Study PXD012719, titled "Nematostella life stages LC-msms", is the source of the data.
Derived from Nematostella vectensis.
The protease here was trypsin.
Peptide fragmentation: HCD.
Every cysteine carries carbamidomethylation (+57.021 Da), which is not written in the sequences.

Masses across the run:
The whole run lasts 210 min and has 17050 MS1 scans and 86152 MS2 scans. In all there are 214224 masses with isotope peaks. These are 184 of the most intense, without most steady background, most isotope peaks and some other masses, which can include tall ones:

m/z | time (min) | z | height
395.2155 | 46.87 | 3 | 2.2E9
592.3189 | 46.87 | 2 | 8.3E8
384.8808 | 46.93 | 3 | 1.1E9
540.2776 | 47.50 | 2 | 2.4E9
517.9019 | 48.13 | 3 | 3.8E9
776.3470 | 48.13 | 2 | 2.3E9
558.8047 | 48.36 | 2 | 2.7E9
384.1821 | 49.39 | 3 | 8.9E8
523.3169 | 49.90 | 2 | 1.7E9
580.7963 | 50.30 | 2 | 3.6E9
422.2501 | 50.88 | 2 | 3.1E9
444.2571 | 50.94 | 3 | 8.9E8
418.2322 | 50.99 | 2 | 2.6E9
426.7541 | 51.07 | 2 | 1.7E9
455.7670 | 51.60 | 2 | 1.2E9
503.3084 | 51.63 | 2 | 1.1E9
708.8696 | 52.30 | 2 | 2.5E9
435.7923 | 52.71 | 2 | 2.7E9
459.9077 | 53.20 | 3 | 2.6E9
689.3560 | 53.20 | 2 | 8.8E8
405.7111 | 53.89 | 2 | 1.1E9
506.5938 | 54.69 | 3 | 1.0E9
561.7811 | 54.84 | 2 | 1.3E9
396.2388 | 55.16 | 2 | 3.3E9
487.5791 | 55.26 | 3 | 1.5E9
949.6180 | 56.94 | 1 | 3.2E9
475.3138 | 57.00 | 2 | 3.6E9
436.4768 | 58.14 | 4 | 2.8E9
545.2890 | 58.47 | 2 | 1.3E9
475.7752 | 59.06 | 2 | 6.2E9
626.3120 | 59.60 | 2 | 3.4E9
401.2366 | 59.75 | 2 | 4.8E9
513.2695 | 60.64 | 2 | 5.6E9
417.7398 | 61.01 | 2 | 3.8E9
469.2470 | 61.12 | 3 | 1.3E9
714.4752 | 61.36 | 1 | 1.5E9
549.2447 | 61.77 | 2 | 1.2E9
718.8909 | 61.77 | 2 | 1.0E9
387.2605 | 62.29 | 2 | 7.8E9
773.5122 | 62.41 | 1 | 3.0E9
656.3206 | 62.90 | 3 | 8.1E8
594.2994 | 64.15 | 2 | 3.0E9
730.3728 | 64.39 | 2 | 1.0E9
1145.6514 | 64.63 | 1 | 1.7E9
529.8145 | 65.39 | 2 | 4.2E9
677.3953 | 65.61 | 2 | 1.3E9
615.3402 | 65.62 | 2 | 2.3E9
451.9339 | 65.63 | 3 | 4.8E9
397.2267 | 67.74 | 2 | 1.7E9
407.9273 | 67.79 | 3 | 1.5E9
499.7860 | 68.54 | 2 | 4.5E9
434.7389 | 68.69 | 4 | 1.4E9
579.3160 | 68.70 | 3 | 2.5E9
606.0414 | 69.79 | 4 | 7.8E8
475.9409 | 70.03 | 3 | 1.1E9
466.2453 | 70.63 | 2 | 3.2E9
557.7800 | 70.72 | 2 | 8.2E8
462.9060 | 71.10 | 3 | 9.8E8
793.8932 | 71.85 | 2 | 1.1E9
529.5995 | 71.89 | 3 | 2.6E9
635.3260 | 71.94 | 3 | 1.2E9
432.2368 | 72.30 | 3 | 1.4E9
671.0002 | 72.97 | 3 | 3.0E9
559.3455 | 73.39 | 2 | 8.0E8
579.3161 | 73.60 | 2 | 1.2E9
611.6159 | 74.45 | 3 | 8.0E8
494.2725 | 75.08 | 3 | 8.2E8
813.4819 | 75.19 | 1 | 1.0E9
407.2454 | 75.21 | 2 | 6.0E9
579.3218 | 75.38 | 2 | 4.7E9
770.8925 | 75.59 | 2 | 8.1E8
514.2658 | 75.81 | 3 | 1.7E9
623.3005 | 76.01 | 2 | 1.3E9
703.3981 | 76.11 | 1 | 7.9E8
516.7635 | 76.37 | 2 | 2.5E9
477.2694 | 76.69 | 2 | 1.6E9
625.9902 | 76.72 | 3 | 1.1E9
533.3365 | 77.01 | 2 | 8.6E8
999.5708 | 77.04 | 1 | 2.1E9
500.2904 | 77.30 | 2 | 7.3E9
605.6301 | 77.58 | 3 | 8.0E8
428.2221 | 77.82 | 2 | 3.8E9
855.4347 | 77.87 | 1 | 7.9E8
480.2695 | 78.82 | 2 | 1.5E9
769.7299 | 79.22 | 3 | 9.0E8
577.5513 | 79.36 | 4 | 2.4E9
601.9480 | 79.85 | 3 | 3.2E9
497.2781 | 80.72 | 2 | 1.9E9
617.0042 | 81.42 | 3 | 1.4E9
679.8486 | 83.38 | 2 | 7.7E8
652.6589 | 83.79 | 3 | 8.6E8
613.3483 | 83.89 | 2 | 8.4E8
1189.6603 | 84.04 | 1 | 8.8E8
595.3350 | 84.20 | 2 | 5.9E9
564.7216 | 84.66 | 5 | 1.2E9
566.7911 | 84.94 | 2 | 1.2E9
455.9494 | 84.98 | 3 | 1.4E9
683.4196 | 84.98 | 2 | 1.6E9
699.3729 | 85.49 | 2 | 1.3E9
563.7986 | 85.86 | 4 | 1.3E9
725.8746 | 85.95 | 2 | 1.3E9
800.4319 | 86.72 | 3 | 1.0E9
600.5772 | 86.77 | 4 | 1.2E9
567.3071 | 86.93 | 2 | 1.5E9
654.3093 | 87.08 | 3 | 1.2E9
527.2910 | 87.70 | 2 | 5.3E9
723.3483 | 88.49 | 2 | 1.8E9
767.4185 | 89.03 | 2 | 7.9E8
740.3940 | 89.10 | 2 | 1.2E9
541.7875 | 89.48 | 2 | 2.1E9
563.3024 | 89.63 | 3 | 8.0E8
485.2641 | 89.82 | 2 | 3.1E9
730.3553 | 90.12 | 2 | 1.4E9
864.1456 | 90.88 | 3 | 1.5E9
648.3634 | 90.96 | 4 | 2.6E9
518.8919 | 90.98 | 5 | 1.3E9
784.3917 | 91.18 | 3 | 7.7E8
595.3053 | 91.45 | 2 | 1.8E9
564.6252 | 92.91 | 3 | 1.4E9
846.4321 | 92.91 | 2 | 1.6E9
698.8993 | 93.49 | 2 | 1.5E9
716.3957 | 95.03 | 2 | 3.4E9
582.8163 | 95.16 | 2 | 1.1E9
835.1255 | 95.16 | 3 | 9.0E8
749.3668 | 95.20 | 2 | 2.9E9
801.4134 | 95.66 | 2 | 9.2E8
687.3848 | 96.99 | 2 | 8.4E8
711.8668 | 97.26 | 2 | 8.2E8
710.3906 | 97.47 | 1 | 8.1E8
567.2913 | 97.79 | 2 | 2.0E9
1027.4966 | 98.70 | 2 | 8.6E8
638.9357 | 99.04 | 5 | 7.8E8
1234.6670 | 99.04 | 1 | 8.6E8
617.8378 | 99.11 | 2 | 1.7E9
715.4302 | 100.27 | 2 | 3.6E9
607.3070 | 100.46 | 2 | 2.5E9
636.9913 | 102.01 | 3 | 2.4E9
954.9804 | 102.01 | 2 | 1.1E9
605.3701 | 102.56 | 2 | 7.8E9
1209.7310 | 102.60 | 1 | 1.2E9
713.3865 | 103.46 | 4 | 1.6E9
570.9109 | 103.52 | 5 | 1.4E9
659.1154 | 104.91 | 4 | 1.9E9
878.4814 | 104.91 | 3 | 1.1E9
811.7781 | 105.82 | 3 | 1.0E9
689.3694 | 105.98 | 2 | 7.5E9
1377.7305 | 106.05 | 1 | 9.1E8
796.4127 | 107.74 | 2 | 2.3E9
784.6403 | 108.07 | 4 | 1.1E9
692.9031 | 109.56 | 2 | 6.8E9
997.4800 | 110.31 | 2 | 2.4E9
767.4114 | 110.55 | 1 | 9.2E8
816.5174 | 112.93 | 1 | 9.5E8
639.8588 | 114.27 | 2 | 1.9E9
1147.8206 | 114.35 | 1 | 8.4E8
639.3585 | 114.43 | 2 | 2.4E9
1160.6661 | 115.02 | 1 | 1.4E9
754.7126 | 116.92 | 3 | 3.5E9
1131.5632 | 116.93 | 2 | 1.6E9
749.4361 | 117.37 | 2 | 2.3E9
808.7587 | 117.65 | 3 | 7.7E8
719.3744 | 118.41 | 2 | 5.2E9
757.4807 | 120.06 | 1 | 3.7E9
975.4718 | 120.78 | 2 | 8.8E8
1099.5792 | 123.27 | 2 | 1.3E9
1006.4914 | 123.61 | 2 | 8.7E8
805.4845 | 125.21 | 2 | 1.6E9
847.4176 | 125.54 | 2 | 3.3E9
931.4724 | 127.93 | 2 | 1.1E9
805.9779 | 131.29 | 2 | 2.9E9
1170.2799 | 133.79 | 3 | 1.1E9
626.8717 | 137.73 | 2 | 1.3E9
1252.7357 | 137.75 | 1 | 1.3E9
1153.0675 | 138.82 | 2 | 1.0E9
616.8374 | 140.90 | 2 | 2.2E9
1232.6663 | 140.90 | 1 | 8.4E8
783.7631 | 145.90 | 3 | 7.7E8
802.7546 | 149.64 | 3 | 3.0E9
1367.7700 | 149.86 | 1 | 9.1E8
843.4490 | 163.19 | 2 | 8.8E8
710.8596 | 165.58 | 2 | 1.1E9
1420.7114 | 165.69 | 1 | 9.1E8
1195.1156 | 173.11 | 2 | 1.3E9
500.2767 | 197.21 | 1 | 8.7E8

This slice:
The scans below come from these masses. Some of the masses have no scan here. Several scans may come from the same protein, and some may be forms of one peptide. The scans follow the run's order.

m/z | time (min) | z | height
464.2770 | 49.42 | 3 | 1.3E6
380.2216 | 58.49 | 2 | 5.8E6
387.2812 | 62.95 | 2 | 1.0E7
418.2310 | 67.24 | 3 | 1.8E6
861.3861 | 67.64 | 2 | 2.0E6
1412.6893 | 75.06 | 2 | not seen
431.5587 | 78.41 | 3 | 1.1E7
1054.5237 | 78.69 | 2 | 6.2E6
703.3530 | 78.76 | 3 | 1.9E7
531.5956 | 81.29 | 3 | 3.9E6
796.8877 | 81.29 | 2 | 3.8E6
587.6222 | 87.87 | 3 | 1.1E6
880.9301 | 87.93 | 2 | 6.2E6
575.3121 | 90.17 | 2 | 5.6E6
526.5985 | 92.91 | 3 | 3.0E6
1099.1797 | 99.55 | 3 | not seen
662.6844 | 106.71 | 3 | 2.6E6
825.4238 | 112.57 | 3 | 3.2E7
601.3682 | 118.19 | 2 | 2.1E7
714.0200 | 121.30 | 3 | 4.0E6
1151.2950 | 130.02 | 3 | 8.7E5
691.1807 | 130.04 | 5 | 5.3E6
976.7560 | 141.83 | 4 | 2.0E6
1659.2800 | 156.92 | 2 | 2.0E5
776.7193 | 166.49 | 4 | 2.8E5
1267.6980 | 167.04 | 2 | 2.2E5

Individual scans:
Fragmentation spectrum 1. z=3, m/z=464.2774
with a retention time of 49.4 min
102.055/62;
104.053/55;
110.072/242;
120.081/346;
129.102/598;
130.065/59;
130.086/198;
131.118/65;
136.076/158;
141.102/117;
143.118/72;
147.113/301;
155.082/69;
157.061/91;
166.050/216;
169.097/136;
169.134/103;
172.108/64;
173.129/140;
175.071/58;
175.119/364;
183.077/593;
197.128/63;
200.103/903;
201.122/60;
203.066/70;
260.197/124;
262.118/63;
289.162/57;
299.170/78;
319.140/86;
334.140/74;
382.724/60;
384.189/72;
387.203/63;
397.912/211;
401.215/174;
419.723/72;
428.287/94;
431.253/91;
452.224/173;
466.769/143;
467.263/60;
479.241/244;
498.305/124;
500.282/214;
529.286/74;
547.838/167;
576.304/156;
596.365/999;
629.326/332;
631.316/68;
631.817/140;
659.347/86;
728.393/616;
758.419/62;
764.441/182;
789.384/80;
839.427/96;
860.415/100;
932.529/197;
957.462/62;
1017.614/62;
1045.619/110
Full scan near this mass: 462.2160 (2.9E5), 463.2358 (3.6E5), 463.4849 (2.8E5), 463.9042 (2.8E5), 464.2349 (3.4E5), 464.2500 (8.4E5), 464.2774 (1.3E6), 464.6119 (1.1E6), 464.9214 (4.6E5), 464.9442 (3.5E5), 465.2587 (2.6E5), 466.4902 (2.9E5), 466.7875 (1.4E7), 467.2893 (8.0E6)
Rank 1: AQPVARPATAPALK
Match confidence: 98%
Peak annotations: 147.113 (y1), 260.197 (y2), 428.287 (y4), 498.305 (y10 2+), 547.838 (y11 2+), 596.365 (y12 2+), 397.912 (y12 3+), 200.103 (b2), 467.263 (b5), 129.102 (y1-H2O), 130.086 (y1-NH3), 183.077 (b2-NH3), 172.108 (a2)

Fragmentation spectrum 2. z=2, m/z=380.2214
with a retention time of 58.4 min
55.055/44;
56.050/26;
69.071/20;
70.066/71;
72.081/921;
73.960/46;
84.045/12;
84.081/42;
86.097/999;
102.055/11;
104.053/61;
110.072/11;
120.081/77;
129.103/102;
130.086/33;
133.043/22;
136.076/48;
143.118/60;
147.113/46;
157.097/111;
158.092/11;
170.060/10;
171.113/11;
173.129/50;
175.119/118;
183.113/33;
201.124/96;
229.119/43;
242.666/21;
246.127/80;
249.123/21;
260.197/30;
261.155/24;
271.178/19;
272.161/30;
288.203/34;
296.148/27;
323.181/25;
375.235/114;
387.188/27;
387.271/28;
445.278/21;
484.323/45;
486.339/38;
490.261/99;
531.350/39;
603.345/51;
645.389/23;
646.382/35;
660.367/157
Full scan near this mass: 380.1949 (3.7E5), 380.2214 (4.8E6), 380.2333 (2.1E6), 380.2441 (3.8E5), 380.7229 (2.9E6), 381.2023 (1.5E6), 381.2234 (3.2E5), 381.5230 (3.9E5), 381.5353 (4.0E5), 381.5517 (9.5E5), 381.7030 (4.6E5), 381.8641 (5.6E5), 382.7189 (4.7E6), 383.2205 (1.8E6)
Rank 1: VGLDSIR
Match confidence: 99%
Peak annotations: 175.119 (y1), 288.203 (y2), 375.235 (y3), 490.261 (y4), 603.345 (y5), 660.367 (y6), 157.097 (b2), 158.092 (y1-NH3), 271.178 (y2-NH3), 129.103 (a2), 143.118 (int(GL-CO)), 171.113 (int(GL)), 173.129 (int(SI-CO)), 183.113 (int(SI-H2O)), 201.124 (int(SI)), 229.119 (int(LD)), 72.081 (immonium V), 86.097 (immonium L/I)

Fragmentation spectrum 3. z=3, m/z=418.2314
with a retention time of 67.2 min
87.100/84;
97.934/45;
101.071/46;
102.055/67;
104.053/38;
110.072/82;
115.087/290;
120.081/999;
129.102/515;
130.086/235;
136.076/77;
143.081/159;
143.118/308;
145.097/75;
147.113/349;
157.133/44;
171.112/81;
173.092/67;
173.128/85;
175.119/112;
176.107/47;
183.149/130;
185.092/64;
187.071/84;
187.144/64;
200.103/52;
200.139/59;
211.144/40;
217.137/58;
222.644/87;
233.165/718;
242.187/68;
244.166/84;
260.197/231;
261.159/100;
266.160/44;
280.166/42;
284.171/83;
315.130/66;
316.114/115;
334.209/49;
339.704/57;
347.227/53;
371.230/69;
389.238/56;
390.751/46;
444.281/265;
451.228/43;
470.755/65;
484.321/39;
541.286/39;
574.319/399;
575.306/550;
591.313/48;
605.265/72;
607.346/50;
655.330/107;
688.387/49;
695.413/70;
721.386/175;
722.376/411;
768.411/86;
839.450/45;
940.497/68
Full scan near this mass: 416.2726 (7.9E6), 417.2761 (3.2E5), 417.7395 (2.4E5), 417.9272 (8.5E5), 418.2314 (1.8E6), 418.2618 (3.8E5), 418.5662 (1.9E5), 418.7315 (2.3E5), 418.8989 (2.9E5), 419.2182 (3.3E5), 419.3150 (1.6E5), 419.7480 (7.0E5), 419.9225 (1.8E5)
Rank 1: AAGITALNAWHK
Match confidence: 99%
Peak annotations: 147.113 (y1), 284.171 (y2), 541.286 (y4), 655.330 (y5), 768.411 (y6), 839.450 (y7), 940.497 (y8), 470.755 (y8 2+), 143.081 (b2), 200.103 (b3), 129.102 (y1-H2O), 130.086 (y1-NH3), 266.160 (y2-H2O), 115.087 (a2), 110.072 (immonium H)

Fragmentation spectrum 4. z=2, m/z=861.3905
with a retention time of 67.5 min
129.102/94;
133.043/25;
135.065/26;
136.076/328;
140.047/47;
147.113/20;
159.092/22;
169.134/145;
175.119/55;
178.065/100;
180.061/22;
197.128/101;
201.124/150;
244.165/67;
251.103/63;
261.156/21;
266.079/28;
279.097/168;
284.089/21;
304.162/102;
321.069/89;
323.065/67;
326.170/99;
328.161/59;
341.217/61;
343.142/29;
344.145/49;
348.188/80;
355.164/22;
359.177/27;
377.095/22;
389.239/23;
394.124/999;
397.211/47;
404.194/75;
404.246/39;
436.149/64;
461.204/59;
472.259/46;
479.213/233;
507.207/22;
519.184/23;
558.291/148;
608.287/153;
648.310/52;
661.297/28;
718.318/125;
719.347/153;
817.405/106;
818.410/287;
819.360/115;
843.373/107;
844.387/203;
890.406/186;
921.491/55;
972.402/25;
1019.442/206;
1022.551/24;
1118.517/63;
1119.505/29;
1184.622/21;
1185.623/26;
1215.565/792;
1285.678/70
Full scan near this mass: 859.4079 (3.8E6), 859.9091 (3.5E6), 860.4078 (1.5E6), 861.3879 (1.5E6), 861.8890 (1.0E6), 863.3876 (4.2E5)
Rank 1: YDDIPVEATGQECPK
Match confidence: 99%
Peak annotations: 147.113 (y1), 244.165 (y2), 404.194 (y3), 661.297 (y5), 718.318 (y6), 819.360 (y7), 890.406 (y8), 1019.442 (y9), 1118.517 (y10), 1215.565 (y11), 608.287 (y11 2+), 279.097 (b2), 394.124 (b3), 507.207 (b4), 129.102 (y1-H2O), 251.103 (a2), 479.213 (a4), 169.134 (int(PV-CO)), 197.128 (int(PV)), 326.170 (int(DIP)), 344.145 (int(DDI)), 397.211 (int(PVEA)), 133.043 (immonium C(cam)), 136.076 (immonium Y)

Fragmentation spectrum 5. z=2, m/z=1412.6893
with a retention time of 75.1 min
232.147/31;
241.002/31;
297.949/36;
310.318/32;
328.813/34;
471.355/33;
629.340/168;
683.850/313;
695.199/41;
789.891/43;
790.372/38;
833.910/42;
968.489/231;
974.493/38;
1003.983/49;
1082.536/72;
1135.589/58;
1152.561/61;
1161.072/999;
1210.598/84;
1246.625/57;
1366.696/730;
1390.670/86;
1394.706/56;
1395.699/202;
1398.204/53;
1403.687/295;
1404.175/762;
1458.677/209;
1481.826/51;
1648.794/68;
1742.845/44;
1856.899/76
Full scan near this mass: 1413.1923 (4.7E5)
Rank 1: FAGLDLNSGVGQSPDAGRNPNQPTQQR
Match confidence: 90%
Peak annotations: 629.340 (y5), 968.489 (y8), 1082.536 (y9), 1366.696 (y12), 789.891 (y14 2+), 1003.983 (y19 2+), 1161.072 (y22 2+), 974.493 (b10), 1246.625 (b13), 1458.677 (b15), 1742.845 (b18), 1856.899 (b19), 1648.794 (y15-NH3), 1152.561 (y22-NH3 2+), 1403.687 (precursor-H2O 2+), 1404.175 (precursor-NH3 2+)

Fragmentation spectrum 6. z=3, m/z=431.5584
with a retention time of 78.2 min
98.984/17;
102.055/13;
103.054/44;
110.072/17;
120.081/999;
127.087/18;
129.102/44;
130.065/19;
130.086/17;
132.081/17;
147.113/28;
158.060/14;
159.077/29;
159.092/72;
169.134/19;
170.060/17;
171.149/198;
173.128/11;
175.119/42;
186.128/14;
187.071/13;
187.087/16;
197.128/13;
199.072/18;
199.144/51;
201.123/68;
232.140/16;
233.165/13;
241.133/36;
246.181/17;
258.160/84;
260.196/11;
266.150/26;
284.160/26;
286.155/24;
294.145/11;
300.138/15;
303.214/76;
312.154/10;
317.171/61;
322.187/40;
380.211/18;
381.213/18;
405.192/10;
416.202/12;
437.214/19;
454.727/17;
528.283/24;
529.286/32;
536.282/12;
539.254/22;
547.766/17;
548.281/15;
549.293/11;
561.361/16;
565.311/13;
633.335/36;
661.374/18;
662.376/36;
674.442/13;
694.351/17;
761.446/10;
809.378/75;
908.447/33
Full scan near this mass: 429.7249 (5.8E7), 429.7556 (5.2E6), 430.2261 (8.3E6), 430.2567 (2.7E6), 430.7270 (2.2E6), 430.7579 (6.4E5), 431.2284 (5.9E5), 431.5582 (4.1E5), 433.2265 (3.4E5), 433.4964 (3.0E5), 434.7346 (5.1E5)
Rank 1: VVWVDEFDKR
Match confidence: 99%
Peak annotations: 175.119 (y1), 303.214 (y2), 565.311 (y4), 694.351 (y5), 809.378 (y6), 405.192 (y6 2+), 908.447 (y7), 454.727 (y7 2+), 547.766 (y8 2+), 199.144 (b2), 548.281 (y4-NH3), 539.254 (y8-NH3 2+), 171.149 (a2), 258.160 (int(VW-CO)), 286.155 (int(VW)), 102.055 (immonium E), 120.081 (immonium F), 159.092 (immonium W)

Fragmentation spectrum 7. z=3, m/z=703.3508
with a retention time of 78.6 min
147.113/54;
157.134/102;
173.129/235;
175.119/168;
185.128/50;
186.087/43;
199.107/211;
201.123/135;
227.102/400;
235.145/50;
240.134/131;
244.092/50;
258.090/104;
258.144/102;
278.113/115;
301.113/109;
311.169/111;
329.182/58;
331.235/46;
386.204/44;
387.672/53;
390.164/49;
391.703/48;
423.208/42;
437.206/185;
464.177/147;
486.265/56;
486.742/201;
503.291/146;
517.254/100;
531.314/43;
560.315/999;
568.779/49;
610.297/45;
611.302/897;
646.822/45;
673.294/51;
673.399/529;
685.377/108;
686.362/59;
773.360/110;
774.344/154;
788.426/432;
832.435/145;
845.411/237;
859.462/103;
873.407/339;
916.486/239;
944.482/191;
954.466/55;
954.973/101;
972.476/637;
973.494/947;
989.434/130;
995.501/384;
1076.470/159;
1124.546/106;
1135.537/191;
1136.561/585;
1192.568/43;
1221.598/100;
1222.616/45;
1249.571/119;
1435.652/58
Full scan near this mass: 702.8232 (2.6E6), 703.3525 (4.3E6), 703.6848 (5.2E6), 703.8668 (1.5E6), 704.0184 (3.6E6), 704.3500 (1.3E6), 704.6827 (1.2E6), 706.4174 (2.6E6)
Rank 1: SLCRPCVVYGGADIGSQLR
Match confidence: 99%
Peak annotations: 175.119 (y1), 503.291 (y4), 560.315 (y5), 673.399 (y6), 788.426 (y7), 859.462 (y8), 916.486 (y9), 973.494 (y10), 1136.561 (y11), 954.466 (y17 2+), 201.123 (b2), 517.254 (b4), 774.344 (b6), 387.672 (b6 2+), 873.407 (b7), 437.206 (b7 2+), 972.476 (b8), 486.742 (b8 2+), 1135.537 (b9), 1192.568 (b10), 1249.571 (b11), 1435.652 (b13), 486.265 (y4-NH3), 386.204 (y7-NH3 2+), 173.129 (a2), 845.411 (a7), 944.482 (a8), 186.087 (int(GGA)), 240.134 (int(IGS-H2O)), 244.092 (int(GAD)), 258.090 (int(PC)), 258.144 (int(IGS)), 278.113 (int(YGG)), 301.113 (int(GGAD)), 311.169 (int(SQL-H2O)), 329.182 (int(SQL)), 954.973 (y17 2+ M+1)

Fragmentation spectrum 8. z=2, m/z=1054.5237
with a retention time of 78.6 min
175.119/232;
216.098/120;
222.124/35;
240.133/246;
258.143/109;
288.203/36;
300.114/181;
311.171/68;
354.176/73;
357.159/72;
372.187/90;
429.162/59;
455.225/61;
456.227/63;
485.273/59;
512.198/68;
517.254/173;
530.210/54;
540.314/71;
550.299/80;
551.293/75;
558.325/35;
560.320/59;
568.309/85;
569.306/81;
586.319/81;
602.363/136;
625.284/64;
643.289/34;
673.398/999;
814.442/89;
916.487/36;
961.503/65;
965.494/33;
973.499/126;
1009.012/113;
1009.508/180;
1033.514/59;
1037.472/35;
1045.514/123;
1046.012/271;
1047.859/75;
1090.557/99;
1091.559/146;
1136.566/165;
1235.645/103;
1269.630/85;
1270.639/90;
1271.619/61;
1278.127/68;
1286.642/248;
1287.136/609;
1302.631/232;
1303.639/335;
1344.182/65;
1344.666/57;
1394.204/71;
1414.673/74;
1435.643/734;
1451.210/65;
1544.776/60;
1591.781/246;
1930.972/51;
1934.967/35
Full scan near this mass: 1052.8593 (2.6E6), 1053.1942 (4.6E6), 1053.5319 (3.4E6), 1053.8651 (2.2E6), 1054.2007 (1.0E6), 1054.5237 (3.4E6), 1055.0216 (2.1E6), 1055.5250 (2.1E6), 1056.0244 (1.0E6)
Same neutral mass as scan 7, at another charge and at about the same time. The peaks in common include scan 7's b4, b13, y1, y5, y6, y9, y10 and y11.
Rank 1: SLCRPCVVYGGADIGSQLR
Match confidence: 99%
Peak annotations: 175.119 (y1), 288.203 (y2), 560.320 (y5), 673.398 (y6), 916.487 (y9), 973.499 (y10), 1136.566 (y11), 1235.645 (y12), 1591.781 (y15), 517.254 (b4), 625.284 (b11 2+), 1435.643 (b13), 1045.514 (precursor-H2O 2+), 1046.012 (precursor-NH3 2+), 216.098 (int(SQ)), 240.133 (int(IGS-H2O)), 258.143 (int(IGS)), 357.159 (int(PCV)), 456.227 (int(PCVV))

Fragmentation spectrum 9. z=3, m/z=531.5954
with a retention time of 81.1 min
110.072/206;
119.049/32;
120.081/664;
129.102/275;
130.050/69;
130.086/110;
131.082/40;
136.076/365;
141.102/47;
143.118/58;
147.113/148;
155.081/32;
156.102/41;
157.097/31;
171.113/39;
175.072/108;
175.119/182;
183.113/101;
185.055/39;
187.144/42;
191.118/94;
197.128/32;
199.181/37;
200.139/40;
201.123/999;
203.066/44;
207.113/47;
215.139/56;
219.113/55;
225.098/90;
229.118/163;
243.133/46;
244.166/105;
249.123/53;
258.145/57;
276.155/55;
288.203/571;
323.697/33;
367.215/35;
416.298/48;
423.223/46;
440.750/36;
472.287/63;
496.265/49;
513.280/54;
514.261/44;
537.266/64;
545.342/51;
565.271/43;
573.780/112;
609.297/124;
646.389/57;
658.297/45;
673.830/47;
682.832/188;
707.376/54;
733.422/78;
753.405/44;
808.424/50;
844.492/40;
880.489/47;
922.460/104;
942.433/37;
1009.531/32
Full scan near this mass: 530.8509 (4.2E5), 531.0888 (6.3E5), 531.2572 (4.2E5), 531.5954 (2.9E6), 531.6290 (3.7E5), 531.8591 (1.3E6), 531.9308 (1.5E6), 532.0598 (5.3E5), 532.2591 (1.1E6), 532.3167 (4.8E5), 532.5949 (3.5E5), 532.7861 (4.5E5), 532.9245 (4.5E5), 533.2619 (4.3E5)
Rank 1: DLFASHNTGINFEK
Match confidence: 99%
Peak annotations: 147.113 (y1), 276.155 (y2), 423.223 (y3), 537.266 (y4), 707.376 (y6), 808.424 (y7), 922.460 (y8), 573.780 (y10 2+), 609.297 (y11 2+), 682.832 (y12 2+), 229.118 (b2), 129.102 (y1-H2O), 130.086 (y1-NH3), 258.145 (y2-H2O), 565.271 (y10-NH3 2+), 673.830 (y12-H2O 2+), 201.123 (a2), 143.118 (int(GI-CO)), 171.113 (int(GI)), 191.118 (int(FA-CO)), 219.113 (int(FA)), 225.098 (int(SH)), 110.072 (immonium H), 120.081 (immonium F)

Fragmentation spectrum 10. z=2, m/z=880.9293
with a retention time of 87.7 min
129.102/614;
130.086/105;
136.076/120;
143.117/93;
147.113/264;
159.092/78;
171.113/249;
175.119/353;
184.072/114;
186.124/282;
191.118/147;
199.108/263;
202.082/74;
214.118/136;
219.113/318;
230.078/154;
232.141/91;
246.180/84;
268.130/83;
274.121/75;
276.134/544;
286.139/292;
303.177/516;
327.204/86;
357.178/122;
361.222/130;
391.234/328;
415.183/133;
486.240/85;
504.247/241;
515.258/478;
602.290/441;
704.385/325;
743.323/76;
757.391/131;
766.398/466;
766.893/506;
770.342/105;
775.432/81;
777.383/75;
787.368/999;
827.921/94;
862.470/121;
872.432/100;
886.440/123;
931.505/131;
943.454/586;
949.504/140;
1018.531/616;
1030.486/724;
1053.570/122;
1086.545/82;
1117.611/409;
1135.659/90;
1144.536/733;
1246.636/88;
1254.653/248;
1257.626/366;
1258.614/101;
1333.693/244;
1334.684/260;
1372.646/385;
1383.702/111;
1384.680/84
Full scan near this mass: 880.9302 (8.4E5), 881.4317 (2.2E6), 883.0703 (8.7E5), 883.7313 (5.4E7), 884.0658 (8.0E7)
Rank 1: FAGLDLNSGVGQSPDAGR
Match confidence: 99%
Peak annotations: 175.119 (y1), 232.141 (y2), 303.177 (y3), 515.258 (y5), 602.290 (y6), 787.368 (y8), 886.440 (y9), 943.454 (y10), 1030.486 (y11), 1144.536 (y12), 1257.626 (y13), 1372.646 (y14), 219.113 (b2), 276.134 (b3), 504.247 (b5), 770.342 (y8-NH3), 486.240 (b5-H2O), 191.118 (a2), 143.117 (int(GL-CO)), 171.113 (int(GL)), 184.072 (int(NS-H2O)), 202.082 (int(NS)), 214.118 (int(GVG)), 286.139 (int(GLD)), 357.178 (int(AGLD))

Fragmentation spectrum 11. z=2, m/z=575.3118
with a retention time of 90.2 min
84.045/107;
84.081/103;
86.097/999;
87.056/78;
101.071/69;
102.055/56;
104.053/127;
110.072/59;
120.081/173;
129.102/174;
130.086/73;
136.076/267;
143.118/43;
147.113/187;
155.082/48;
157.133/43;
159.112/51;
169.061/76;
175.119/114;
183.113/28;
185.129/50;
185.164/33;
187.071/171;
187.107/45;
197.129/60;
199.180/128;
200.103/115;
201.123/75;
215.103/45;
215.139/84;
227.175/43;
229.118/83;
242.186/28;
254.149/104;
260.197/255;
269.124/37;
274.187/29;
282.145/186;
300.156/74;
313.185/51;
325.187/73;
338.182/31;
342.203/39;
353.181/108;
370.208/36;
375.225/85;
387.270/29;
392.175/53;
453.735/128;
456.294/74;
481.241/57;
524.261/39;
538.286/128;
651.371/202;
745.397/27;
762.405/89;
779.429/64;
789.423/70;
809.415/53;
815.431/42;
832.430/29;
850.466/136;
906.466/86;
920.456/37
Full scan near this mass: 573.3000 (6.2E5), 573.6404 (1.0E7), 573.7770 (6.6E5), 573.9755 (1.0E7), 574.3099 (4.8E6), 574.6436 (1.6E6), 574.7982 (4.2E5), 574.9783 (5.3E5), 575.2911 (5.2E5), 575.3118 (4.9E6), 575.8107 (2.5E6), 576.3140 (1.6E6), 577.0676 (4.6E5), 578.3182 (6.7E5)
Rank 1: EGLAQLYDLK
Match confidence: 99%
Peak annotations: 147.113 (y1), 260.197 (y2), 375.225 (y3), 538.286 (y4), 651.371 (y5), 779.429 (y6), 850.466 (y7), 187.071 (b2), 300.156 (b3), 129.102 (y1-H2O), 130.086 (y1-NH3), 242.186 (y2-H2O), 762.405 (y6-NH3), 169.061 (b2-H2O), 282.145 (b3-H2O), 353.181 (b4-H2O), 481.241 (b5-H2O), 102.055 (a1), 157.133 (int(LA-CO)), 185.129 (int(LA)), 200.103 (int(AQ)), 201.123 (int(DL-CO)), 229.118 (int(DL)), 313.185 (int(LAQ)), 370.208 (int(GLAQ)), 84.045 (immonium E-H2O), 84.081 (immonium K-NH3), 86.097 (immonium L/I), 101.071 (immonium Q), 136.076 (immonium Y)

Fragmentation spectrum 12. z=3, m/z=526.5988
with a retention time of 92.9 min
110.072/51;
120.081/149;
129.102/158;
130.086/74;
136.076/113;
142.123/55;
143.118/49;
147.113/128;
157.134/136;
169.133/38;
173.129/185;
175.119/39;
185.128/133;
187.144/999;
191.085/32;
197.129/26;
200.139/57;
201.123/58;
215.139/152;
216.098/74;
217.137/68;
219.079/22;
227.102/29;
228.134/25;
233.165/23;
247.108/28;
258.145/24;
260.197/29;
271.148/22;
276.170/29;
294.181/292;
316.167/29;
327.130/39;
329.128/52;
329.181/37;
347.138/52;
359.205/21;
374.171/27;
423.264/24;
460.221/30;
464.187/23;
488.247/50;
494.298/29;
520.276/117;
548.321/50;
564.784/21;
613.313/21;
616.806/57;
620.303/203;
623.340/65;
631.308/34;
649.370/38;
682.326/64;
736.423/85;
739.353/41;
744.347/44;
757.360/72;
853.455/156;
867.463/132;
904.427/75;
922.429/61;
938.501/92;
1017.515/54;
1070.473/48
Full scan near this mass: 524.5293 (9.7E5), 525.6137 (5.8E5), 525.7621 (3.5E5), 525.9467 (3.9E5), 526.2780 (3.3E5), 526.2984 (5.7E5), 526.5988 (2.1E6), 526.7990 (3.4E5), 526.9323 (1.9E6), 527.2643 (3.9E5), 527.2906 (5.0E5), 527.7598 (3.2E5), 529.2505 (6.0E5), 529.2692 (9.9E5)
Rank 1: TIMSQLFHPNDFK
Match confidence: 99%
Peak annotations: 147.113 (y1), 294.181 (y2), 620.303 (y5), 757.360 (y6), 904.427 (y7), 1017.515 (y8), 616.806 (y10 2+), 682.326 (y11 2+), 215.139 (b2), 129.102 (y1-H2O), 130.086 (y1-NH3), 276.170 (y2-H2O), 739.353 (y6-H2O), 197.129 (b2-H2O), 187.144 (a2), 191.085 (int(MS-CO)), 216.098 (int(SQ)), 219.079 (int(MS)), 327.130 (int(PND)), 329.128 (int(MSQ-H2O)), 329.181 (int(SQL)), 347.138 (int(MSQ)), 460.221 (int(IMSQ)), 464.187 (int(HPND)), 110.072 (immonium H), 120.081 (immonium F)
Probable co-eluting peptide: IAMIEAYLK/2 at m/z 526.30, with 185.128 (b2), 260.197 (y2), 316.167 (b3), 494.298 (y4), 623.340 (y5), 736.423 (y6), 867.463 (y7), 938.501 (y8)

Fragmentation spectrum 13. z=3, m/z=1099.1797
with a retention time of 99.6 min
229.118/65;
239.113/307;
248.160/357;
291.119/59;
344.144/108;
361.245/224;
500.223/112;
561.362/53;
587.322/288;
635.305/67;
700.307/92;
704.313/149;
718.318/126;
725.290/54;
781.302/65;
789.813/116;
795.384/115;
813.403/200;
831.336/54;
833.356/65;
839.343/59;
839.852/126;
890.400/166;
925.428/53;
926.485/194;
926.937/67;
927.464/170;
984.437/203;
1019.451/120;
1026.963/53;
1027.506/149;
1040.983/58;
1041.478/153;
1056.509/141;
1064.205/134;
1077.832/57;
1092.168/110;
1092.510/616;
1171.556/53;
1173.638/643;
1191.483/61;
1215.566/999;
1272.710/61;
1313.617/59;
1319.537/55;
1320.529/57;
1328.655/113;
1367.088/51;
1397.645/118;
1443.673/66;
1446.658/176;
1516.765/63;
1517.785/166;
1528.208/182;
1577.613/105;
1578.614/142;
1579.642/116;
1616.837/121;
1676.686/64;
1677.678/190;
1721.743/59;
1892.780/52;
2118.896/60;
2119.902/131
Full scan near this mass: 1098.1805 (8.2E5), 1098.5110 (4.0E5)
Relative to scan 4, the neutral mass is about 1573.75 Da heavier. Recurring here: scan 4's y6, y8, y9 and y11.
Rank 1: DLFASHNTGINFEKYDDIPVEATGQECPK
Match confidence: 90%
Peak annotations: 718.318 (y6), 890.400 (y8), 1019.451 (y9), 1215.566 (y11), 1328.655 (y12), 1443.673 (y13), 1721.743 (y15), 925.428 (y16 2+), 229.118 (b2), 1056.509 (b10), 1446.658 (b13), 926.937 (b16 2+), 984.437 (b17 2+), 1040.983 (b18 2+), 700.307 (y6-H2O), 344.144 (int(DDI))

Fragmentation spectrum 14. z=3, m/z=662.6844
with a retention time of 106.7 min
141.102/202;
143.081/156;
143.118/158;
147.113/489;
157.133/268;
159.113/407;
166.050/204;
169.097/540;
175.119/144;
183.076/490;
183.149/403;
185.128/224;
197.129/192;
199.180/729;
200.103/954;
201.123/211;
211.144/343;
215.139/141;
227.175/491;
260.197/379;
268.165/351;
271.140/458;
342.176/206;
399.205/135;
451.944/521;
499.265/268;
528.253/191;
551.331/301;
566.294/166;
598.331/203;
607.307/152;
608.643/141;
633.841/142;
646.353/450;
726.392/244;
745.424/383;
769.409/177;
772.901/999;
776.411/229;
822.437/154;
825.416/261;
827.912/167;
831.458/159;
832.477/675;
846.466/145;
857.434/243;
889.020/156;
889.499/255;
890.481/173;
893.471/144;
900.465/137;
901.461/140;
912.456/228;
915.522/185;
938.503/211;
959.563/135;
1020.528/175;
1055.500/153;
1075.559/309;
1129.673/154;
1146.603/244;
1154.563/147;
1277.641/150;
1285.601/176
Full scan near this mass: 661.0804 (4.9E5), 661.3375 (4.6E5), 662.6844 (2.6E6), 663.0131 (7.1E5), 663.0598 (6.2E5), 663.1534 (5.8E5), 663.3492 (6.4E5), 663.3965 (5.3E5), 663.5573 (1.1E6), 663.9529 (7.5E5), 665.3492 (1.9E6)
Rank 1: AQAAVPAVMAHLGYDVMLK with an M+1 precursor
Match confidence: 99%
Peak annotations: 147.113 (y1), 260.197 (y2), 825.416 (y7), 938.503 (y8), 1075.559 (y9), 1146.603 (y10), 1277.641 (y11), 772.901 (y14 2+), 822.437 (y15 2+), 893.471 (y17 2+), 200.103 (b2), 271.140 (b3), 342.176 (b4), 183.076 (b2-NH3), 268.165 (int(AVP)), 399.205 (int(PAVM))

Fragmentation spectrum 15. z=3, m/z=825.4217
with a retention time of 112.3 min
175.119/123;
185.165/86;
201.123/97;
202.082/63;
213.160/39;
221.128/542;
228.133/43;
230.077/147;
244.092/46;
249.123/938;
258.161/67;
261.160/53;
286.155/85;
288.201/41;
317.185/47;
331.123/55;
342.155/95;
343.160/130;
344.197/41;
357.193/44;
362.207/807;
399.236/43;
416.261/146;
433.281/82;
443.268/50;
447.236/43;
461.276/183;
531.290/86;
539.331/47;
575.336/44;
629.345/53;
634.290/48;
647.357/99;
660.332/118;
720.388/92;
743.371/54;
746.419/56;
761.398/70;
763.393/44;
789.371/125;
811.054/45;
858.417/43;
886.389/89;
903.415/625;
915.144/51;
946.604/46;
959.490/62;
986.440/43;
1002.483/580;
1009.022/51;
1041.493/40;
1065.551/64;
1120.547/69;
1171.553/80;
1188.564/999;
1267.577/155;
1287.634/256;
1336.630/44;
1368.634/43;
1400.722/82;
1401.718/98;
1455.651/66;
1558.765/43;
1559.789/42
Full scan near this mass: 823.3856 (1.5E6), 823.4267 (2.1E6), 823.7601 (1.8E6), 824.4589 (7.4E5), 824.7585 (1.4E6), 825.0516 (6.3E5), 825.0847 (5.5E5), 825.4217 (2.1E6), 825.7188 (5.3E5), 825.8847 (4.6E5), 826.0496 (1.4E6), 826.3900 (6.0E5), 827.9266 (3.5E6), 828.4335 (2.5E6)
Rank 1: NDISNEIKPDLIDMLADKNWK with an M+2 precursor
Match confidence: 85%
Peak annotations: 447.236 (y3), 575.336 (y4), 761.398 (y6), 1120.547 (y9), 1065.551 (y18 2+), 230.077 (b2), 343.160 (b3), 743.371 (y6-H2O), 202.082 (a2)

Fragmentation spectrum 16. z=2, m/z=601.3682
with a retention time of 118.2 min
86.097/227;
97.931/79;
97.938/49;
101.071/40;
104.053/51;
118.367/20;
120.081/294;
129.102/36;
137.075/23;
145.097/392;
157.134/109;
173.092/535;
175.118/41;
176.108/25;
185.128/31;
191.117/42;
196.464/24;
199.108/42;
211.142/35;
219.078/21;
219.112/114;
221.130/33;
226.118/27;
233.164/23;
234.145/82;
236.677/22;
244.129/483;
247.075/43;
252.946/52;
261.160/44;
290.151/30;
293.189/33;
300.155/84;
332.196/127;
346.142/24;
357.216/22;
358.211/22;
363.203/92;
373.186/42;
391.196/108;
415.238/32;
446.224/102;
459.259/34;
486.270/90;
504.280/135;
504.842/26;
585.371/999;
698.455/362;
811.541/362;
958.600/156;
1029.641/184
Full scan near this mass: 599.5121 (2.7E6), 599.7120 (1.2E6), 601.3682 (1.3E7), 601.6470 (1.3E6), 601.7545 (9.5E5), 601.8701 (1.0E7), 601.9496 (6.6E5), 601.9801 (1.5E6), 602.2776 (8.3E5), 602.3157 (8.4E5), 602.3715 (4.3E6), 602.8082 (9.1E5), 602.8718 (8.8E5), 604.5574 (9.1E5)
Rank 1: TAAFLIPILSR
Match confidence: 99%
Peak annotations: 175.118 (y1), 585.371 (y5), 293.189 (y5 2+), 698.455 (y6), 811.541 (y7), 958.600 (y8), 1029.641 (y9), 173.092 (b2), 244.129 (b3), 391.196 (b4), 504.280 (b5), 358.211 (y3-NH3), 226.118 (b3-H2O), 373.186 (b4-H2O), 486.270 (b5-H2O), 145.097 (a2), 363.203 (a4), 191.117 (int(AF-CO)), 211.142 (int(IP)), 219.112 (int(AF)), 233.164 (int(FL-CO)), 261.160 (int(FL)), 290.151 (int(AAF)), 332.196 (int(AFL)), 86.097 (immonium L/I), 120.081 (immonium F)

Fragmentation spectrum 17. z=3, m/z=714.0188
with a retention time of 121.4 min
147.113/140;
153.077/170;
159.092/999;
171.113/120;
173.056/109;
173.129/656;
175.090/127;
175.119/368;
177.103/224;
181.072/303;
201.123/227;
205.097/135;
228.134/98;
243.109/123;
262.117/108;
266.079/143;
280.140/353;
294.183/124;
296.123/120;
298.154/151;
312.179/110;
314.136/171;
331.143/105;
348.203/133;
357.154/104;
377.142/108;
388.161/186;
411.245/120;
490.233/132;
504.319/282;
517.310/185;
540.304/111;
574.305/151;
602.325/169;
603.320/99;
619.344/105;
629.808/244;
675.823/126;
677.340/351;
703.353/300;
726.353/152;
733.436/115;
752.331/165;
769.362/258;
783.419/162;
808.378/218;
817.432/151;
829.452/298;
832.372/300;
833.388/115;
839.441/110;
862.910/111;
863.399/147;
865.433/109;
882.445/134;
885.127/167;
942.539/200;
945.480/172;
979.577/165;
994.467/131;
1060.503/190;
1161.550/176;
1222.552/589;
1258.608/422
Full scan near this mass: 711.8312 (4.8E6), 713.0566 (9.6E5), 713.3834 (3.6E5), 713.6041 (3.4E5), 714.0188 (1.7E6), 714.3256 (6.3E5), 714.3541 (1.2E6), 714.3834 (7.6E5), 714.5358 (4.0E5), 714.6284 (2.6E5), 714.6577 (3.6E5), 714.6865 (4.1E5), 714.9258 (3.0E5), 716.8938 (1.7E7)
Rank 1: (carb)-HVINFDLPTDIEEYVHR
Match confidence: 85%
Peak annotations: 175.119 (y1), 312.179 (y2), 411.245 (y3), 574.305 (y4), 703.353 (y5), 945.480 (y7), 1060.503 (y8), 1161.550 (y9), 1258.608 (y10), 629.808 (y10 2+), 181.072 (b1), 280.140 (b2), 769.362 (b6), 882.445 (b7), 677.340 (y11-H2O 2+), 752.331 (b6-NH3), 153.077 (a1), 296.123 (int(PTD-H2O)), 314.136 (int(PTD)), 490.233 (int(INFD))

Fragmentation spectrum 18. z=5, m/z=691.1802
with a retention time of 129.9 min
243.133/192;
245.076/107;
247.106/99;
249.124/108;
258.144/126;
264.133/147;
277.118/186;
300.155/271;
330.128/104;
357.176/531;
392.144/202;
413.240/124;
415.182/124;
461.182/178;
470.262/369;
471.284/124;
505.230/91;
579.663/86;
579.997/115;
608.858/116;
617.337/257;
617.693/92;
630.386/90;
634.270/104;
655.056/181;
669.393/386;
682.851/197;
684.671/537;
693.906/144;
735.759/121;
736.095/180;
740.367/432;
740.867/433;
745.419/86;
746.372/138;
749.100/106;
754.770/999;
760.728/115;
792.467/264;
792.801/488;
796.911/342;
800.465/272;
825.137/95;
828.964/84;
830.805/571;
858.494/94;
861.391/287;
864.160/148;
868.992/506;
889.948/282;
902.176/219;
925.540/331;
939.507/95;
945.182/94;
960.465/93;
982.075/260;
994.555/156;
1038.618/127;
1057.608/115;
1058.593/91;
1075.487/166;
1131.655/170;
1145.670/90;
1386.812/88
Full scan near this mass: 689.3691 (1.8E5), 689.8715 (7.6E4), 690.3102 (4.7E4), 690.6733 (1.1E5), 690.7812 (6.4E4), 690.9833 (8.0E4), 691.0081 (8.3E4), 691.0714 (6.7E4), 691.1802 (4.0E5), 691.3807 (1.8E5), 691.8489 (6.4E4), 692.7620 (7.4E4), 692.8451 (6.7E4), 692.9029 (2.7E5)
Rank 1: NIELFEDVDLGEILLHNVGLAGYKKPTPVQK with an M+2 precursor
Match confidence: 99%
Peak annotations: 471.284 (y4), 669.393 (y6), 1145.670 (y10), 608.858 (y11 2+), 1386.812 (y13), 693.906 (y13 2+), 800.465 (y15 2+), 868.992 (y16 2+), 579.663 (y16 3+), 925.540 (y17 2+), 982.075 (y18 2+), 655.056 (y18 3+), 1038.618 (y19 2+), 735.759 (y20 3+), 1131.655 (y21 2+), 754.770 (y21 3+), 792.467 (y22 3+), 830.805 (y23 3+), 902.176 (y25 3+), 945.182 (y26 3+), 357.176 (b3), 470.262 (b4), 617.337 (b5), 746.372 (b6), 861.391 (b7), 960.465 (b8), 1075.487 (b9), 258.144 (y2-NH3), 243.133 (int(IE)), 245.076 (int(ED)), 249.124 (int(FE-CO)), 277.118 (int(FE)), 300.155 (int(LGE)), 330.128 (int(DVD)), 392.144 (int(FED)), 413.240 (int(LGEI)), 415.182 (int(DLGE)), 505.230 (int(LFED)), 579.997 (y16 3+ M+1), 736.095 (y20 3+ M+1), 792.801 (y22 3+ M+1)

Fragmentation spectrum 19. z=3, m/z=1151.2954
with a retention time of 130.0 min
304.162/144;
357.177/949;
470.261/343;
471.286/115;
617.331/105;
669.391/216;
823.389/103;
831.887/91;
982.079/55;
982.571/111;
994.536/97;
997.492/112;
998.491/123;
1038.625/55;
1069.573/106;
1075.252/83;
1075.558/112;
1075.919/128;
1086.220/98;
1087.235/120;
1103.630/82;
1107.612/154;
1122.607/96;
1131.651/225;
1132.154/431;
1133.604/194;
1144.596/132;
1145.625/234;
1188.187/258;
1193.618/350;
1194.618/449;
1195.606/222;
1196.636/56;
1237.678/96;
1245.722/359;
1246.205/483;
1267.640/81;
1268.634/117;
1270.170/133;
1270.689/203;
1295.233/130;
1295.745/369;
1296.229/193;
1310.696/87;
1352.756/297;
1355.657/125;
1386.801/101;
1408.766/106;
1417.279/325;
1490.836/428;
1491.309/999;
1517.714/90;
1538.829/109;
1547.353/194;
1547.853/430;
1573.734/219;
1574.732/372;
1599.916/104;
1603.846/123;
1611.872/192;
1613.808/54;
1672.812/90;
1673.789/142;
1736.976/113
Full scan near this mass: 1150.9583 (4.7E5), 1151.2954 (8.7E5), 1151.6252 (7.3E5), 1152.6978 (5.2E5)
Rank 1: NIELFEDVDLGEILLHNVGLAGYKKPTPVQK with an M+2 precursor
Match confidence: 99%
Peak annotations: 471.286 (y4), 669.391 (y6), 1386.801 (y13), 1599.916 (y15), 1736.976 (y16), 982.079 (y18 2+), 1038.625 (y19 2+), 1131.651 (y21 2+), 1188.187 (y22 2+), 1245.722 (y23 2+), 1295.233 (y24 2+), 1352.756 (y25 2+), 1417.279 (y26 2+), 1490.836 (y27 2+), 1547.353 (y28 2+), 1611.872 (y29 2+), 357.177 (b3), 470.261 (b4), 617.331 (b5), 1538.829 (b28 2+), 1408.766 (y26-NH3 2+), 1144.596 (b21-NH3 2+), 1132.154 (y21 2+ M+1), 1295.745 (y24 2+ M+1), 1547.853 (y28 2+ M+1)

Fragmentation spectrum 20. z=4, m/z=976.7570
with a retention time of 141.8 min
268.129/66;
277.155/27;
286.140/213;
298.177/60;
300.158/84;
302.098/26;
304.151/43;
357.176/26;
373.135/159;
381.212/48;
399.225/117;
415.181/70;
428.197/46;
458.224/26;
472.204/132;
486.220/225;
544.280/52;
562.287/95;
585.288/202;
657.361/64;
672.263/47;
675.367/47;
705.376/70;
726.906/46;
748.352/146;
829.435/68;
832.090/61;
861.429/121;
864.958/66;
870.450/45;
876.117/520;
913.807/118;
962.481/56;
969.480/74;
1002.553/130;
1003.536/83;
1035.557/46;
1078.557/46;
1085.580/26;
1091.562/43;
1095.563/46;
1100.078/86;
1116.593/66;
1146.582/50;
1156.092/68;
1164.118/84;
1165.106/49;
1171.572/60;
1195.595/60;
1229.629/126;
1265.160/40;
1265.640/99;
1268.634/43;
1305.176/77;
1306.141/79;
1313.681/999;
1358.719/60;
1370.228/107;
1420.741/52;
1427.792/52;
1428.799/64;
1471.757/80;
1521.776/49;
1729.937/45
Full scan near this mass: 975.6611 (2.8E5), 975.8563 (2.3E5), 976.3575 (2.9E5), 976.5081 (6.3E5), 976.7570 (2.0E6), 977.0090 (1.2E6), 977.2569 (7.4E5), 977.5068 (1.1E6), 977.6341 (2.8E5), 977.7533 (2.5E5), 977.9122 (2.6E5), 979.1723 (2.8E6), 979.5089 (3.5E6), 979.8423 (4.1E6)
Rank 1: DAIDAVYLTTTLPAMQEDLLAALDNKNPSIKEETAK with an M+1 precursor
Match confidence: 99%
Peak annotations: 705.376 (y6), 1002.553 (y9), 1116.593 (y10), 1358.719 (y12), 829.435 (y15 2+), 864.958 (y16 2+), 1035.557 (y19 2+), 1100.078 (y20 2+), 1164.118 (y21 2+), 1229.629 (y22 2+), 1265.160 (y23 2+), 1313.681 (y24 2+), 876.117 (y24 3+), 1370.228 (y25 2+), 913.807 (y25 3+), 1420.741 (y26 2+), 1521.776 (y28 2+), 300.158 (b3), 415.181 (b4), 486.220 (b5), 585.288 (b6), 748.352 (b7), 861.429 (b8), 962.481 (b9), 1195.595 (b33 3+), 1091.562 (y20-NH3 2+), 1305.176 (y24-NH3 2+), 1146.582 (b11-H2O), 458.224 (a5), 277.155 (int(YL)), 286.140 (int(DAV)), 298.177 (int(PSI)), 304.151 (int(TTT)), 373.135 (int(QED)), 399.225 (int(IDAV)), 428.197 (int(PAMQ)), 672.263 (int(PAMQED))

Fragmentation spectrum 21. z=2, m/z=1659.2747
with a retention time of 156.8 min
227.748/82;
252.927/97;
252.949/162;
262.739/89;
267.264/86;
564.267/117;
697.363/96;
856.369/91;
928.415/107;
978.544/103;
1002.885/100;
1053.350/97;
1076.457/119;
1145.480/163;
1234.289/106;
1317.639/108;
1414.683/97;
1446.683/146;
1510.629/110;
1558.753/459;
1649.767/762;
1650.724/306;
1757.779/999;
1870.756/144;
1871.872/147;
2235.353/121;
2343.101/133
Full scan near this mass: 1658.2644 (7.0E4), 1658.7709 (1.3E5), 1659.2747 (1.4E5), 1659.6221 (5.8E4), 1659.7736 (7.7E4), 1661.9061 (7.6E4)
Rank 1: ELMDILEESKQEIPSWLESMAYEASSGSR with an M+2 precursor
Match confidence: 60%
Peak annotations: 564.267 (y6), 856.369 (y8), 1145.480 (y11), 1757.779 (y16), 2343.101 (y21), 1558.753 (b13), 697.363 (b6-H2O), 1446.683 (b25-H2O 2+), 1649.767 (precursor-NH3 2+)

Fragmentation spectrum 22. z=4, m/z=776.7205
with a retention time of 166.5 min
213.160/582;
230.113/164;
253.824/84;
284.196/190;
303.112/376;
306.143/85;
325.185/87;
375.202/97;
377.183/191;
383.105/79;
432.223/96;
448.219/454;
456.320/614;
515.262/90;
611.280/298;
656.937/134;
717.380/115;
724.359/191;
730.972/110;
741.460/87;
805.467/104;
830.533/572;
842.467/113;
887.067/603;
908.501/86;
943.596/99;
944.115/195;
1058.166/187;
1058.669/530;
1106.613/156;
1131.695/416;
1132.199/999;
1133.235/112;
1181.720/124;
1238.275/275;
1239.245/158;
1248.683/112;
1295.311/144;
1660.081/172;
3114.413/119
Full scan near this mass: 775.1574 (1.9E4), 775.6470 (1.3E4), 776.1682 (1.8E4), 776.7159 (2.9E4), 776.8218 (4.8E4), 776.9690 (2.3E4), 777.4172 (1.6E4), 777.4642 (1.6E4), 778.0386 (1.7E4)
Rank 1: IVAACINVFTQIISLFGGKIFLLKPIVK with an M+1 precursor
Match confidence: 90%
Peak annotations: 456.320 (y4), 656.937 (y12 2+), 1660.081 (y15), 830.533 (y15 2+), 887.067 (y16 2+), 1058.166 (y19 2+), 1131.695 (y20 2+), 1238.275 (y22 2+), 213.160 (b2), 284.196 (b3), 515.262 (b5), 230.113 (int(TQ)), 303.112 (int(AAC)), 375.202 (int(LFGG)), 377.183 (int(FTQ)), 1058.669 (y19 2+ M+1), 1132.199 (y20 2+ M+1)

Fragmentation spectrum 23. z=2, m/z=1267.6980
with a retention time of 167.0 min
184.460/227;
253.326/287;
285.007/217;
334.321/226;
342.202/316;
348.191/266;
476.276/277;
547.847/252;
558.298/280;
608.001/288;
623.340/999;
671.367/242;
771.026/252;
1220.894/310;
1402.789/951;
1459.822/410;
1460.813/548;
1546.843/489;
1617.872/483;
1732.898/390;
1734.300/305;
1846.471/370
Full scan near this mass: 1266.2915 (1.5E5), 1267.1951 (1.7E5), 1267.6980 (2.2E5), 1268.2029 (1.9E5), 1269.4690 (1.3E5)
Rank 1: SFLLDLLN(deam)ASGPQQLTLVFVETK
Match confidence: 50%
Next best: SFLLDLLNASGPQQLTLVFVETK with an M+1 precursor (40%)
Either deamidation, or the instrument picked a heavier isotope.
Peak annotations under the best match: 476.276 (y4), 623.340 (y5), 1402.789 (y12), 1459.822 (y13), 1546.843 (y14), 1617.872 (y15), 1732.898 (y16), 348.191 (b3), 558.298 (b5-H2O), 671.367 (b6-H2O), 342.202 (int(LLD)), 1460.813 (y13 M+1)

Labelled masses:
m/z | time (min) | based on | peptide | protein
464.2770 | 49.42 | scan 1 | AQPVARPATAPALK | TOG domain-containing protein (A7RZB8)
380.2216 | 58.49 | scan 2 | VGLDSIR | RNA helicase (A7SM49)
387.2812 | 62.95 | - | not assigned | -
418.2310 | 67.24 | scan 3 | AAGITALNAWHK | TOG domain-containing protein (A7RZB8)
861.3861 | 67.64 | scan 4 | YDDIPVEATGQECPK | RNA helicase (A7SM49)
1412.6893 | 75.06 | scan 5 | FAGLDLNSGVGQSPDAGRNPNQPTQQR | RNA helicase (A7SM49)
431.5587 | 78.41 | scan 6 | VVWVDEFDKR | RNA helicase (A7SM49)
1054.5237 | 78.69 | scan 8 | SLCRPCVVYGGADIGSQLR | RNA helicase (A7SM49)
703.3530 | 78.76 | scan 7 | SLCRPCVVYGGADIGSQLR | RNA helicase (A7SM49)
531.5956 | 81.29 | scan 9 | DLFASHNTGINFEK | RNA helicase (A7SM49)
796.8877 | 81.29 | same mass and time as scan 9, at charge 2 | DLFASHNTGINFEK | RNA helicase (A7SM49)
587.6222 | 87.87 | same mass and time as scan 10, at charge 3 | FAGLDLNSGVGQSPDAGR | RNA helicase (A7SM49)
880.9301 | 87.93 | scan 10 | FAGLDLNSGVGQSPDAGR | RNA helicase (A7SM49)
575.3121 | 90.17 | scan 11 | EGLAQLYDLK | TOG domain-containing protein (A7RZB8)
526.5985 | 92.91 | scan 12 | TIMSQLFHPNDFK | TOG domain-containing protein (A7RZB8)
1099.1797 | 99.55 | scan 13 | DLFASHNTGINFEKYDDIPVEATGQECPK | RNA helicase (A7SM49)
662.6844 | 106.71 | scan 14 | AQAAVPAVMAHLGYDVMLK with an M+1 precursor | TOG domain-containing protein (A7RZB8)
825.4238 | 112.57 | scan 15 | NDISNEIKPDLIDMLADKNWK with an M+2 precursor | TOG domain-containing protein (A7RZB8)
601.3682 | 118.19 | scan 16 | TAAFLIPILSR | RNA helicase (A7SM49)
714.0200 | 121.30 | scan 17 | (carb)-HVINFDLPTDIEEYVHR | RNA helicase (A7SM49)
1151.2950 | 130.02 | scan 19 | NIELFEDVDLGEILLHNVGLAGYKKPTPVQK with an M+2 precursor | RNA helicase (A7SM49)
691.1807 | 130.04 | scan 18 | NIELFEDVDLGEILLHNVGLAGYKKPTPVQK with an M+2 precursor | RNA helicase (A7SM49)
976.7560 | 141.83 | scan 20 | DAIDAVYLTTTLPAMQEDLLAALDNKNPSIKEETAK with an M+1 precursor | TOG domain-containing protein (A7RZB8)
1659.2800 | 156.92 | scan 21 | ELMDILEESKQEIPSWLESMAYEASSGSR with an M+2 precursor (uncertain) | RNA helicase (A7SM49), if the peptide is right
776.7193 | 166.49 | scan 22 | IVAACINVFTQIISLFGGKIFLLKPIVK with an M+1 precursor | TOG domain-containing protein (A7RZB8)
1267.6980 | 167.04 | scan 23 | SFLLDLLN(deam)ASGPQQLTLVFVETK (uncertain) | RNA helicase (A7SM49)

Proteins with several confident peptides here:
- Scans 1, 3, 11, 12, 14, 15, 20 and 22: 8 peptides of TOG domain-containing protein (NEMVEDRAFT_v1g183698, A7RZB8). These scans cover residues 141-168, 384-419, 838-858, 942-953, 1021-1039, 1175-1187, 1426-1439 and 1827-1836 of its 1987 residues.
- Scans 2, 4, 5, 6, 7, 8, 9, 10, 13, 16, 17, 18, 19 and 23: 12 peptides of RNA helicase (NEMVEDRAFT_v1g235676, A7SM49). These scans cover residues 16-42, 161-220, 243-253, 301-319, 344-350, 427-459 and 520-536 of its 669 residues. Scan 21 may belong here too.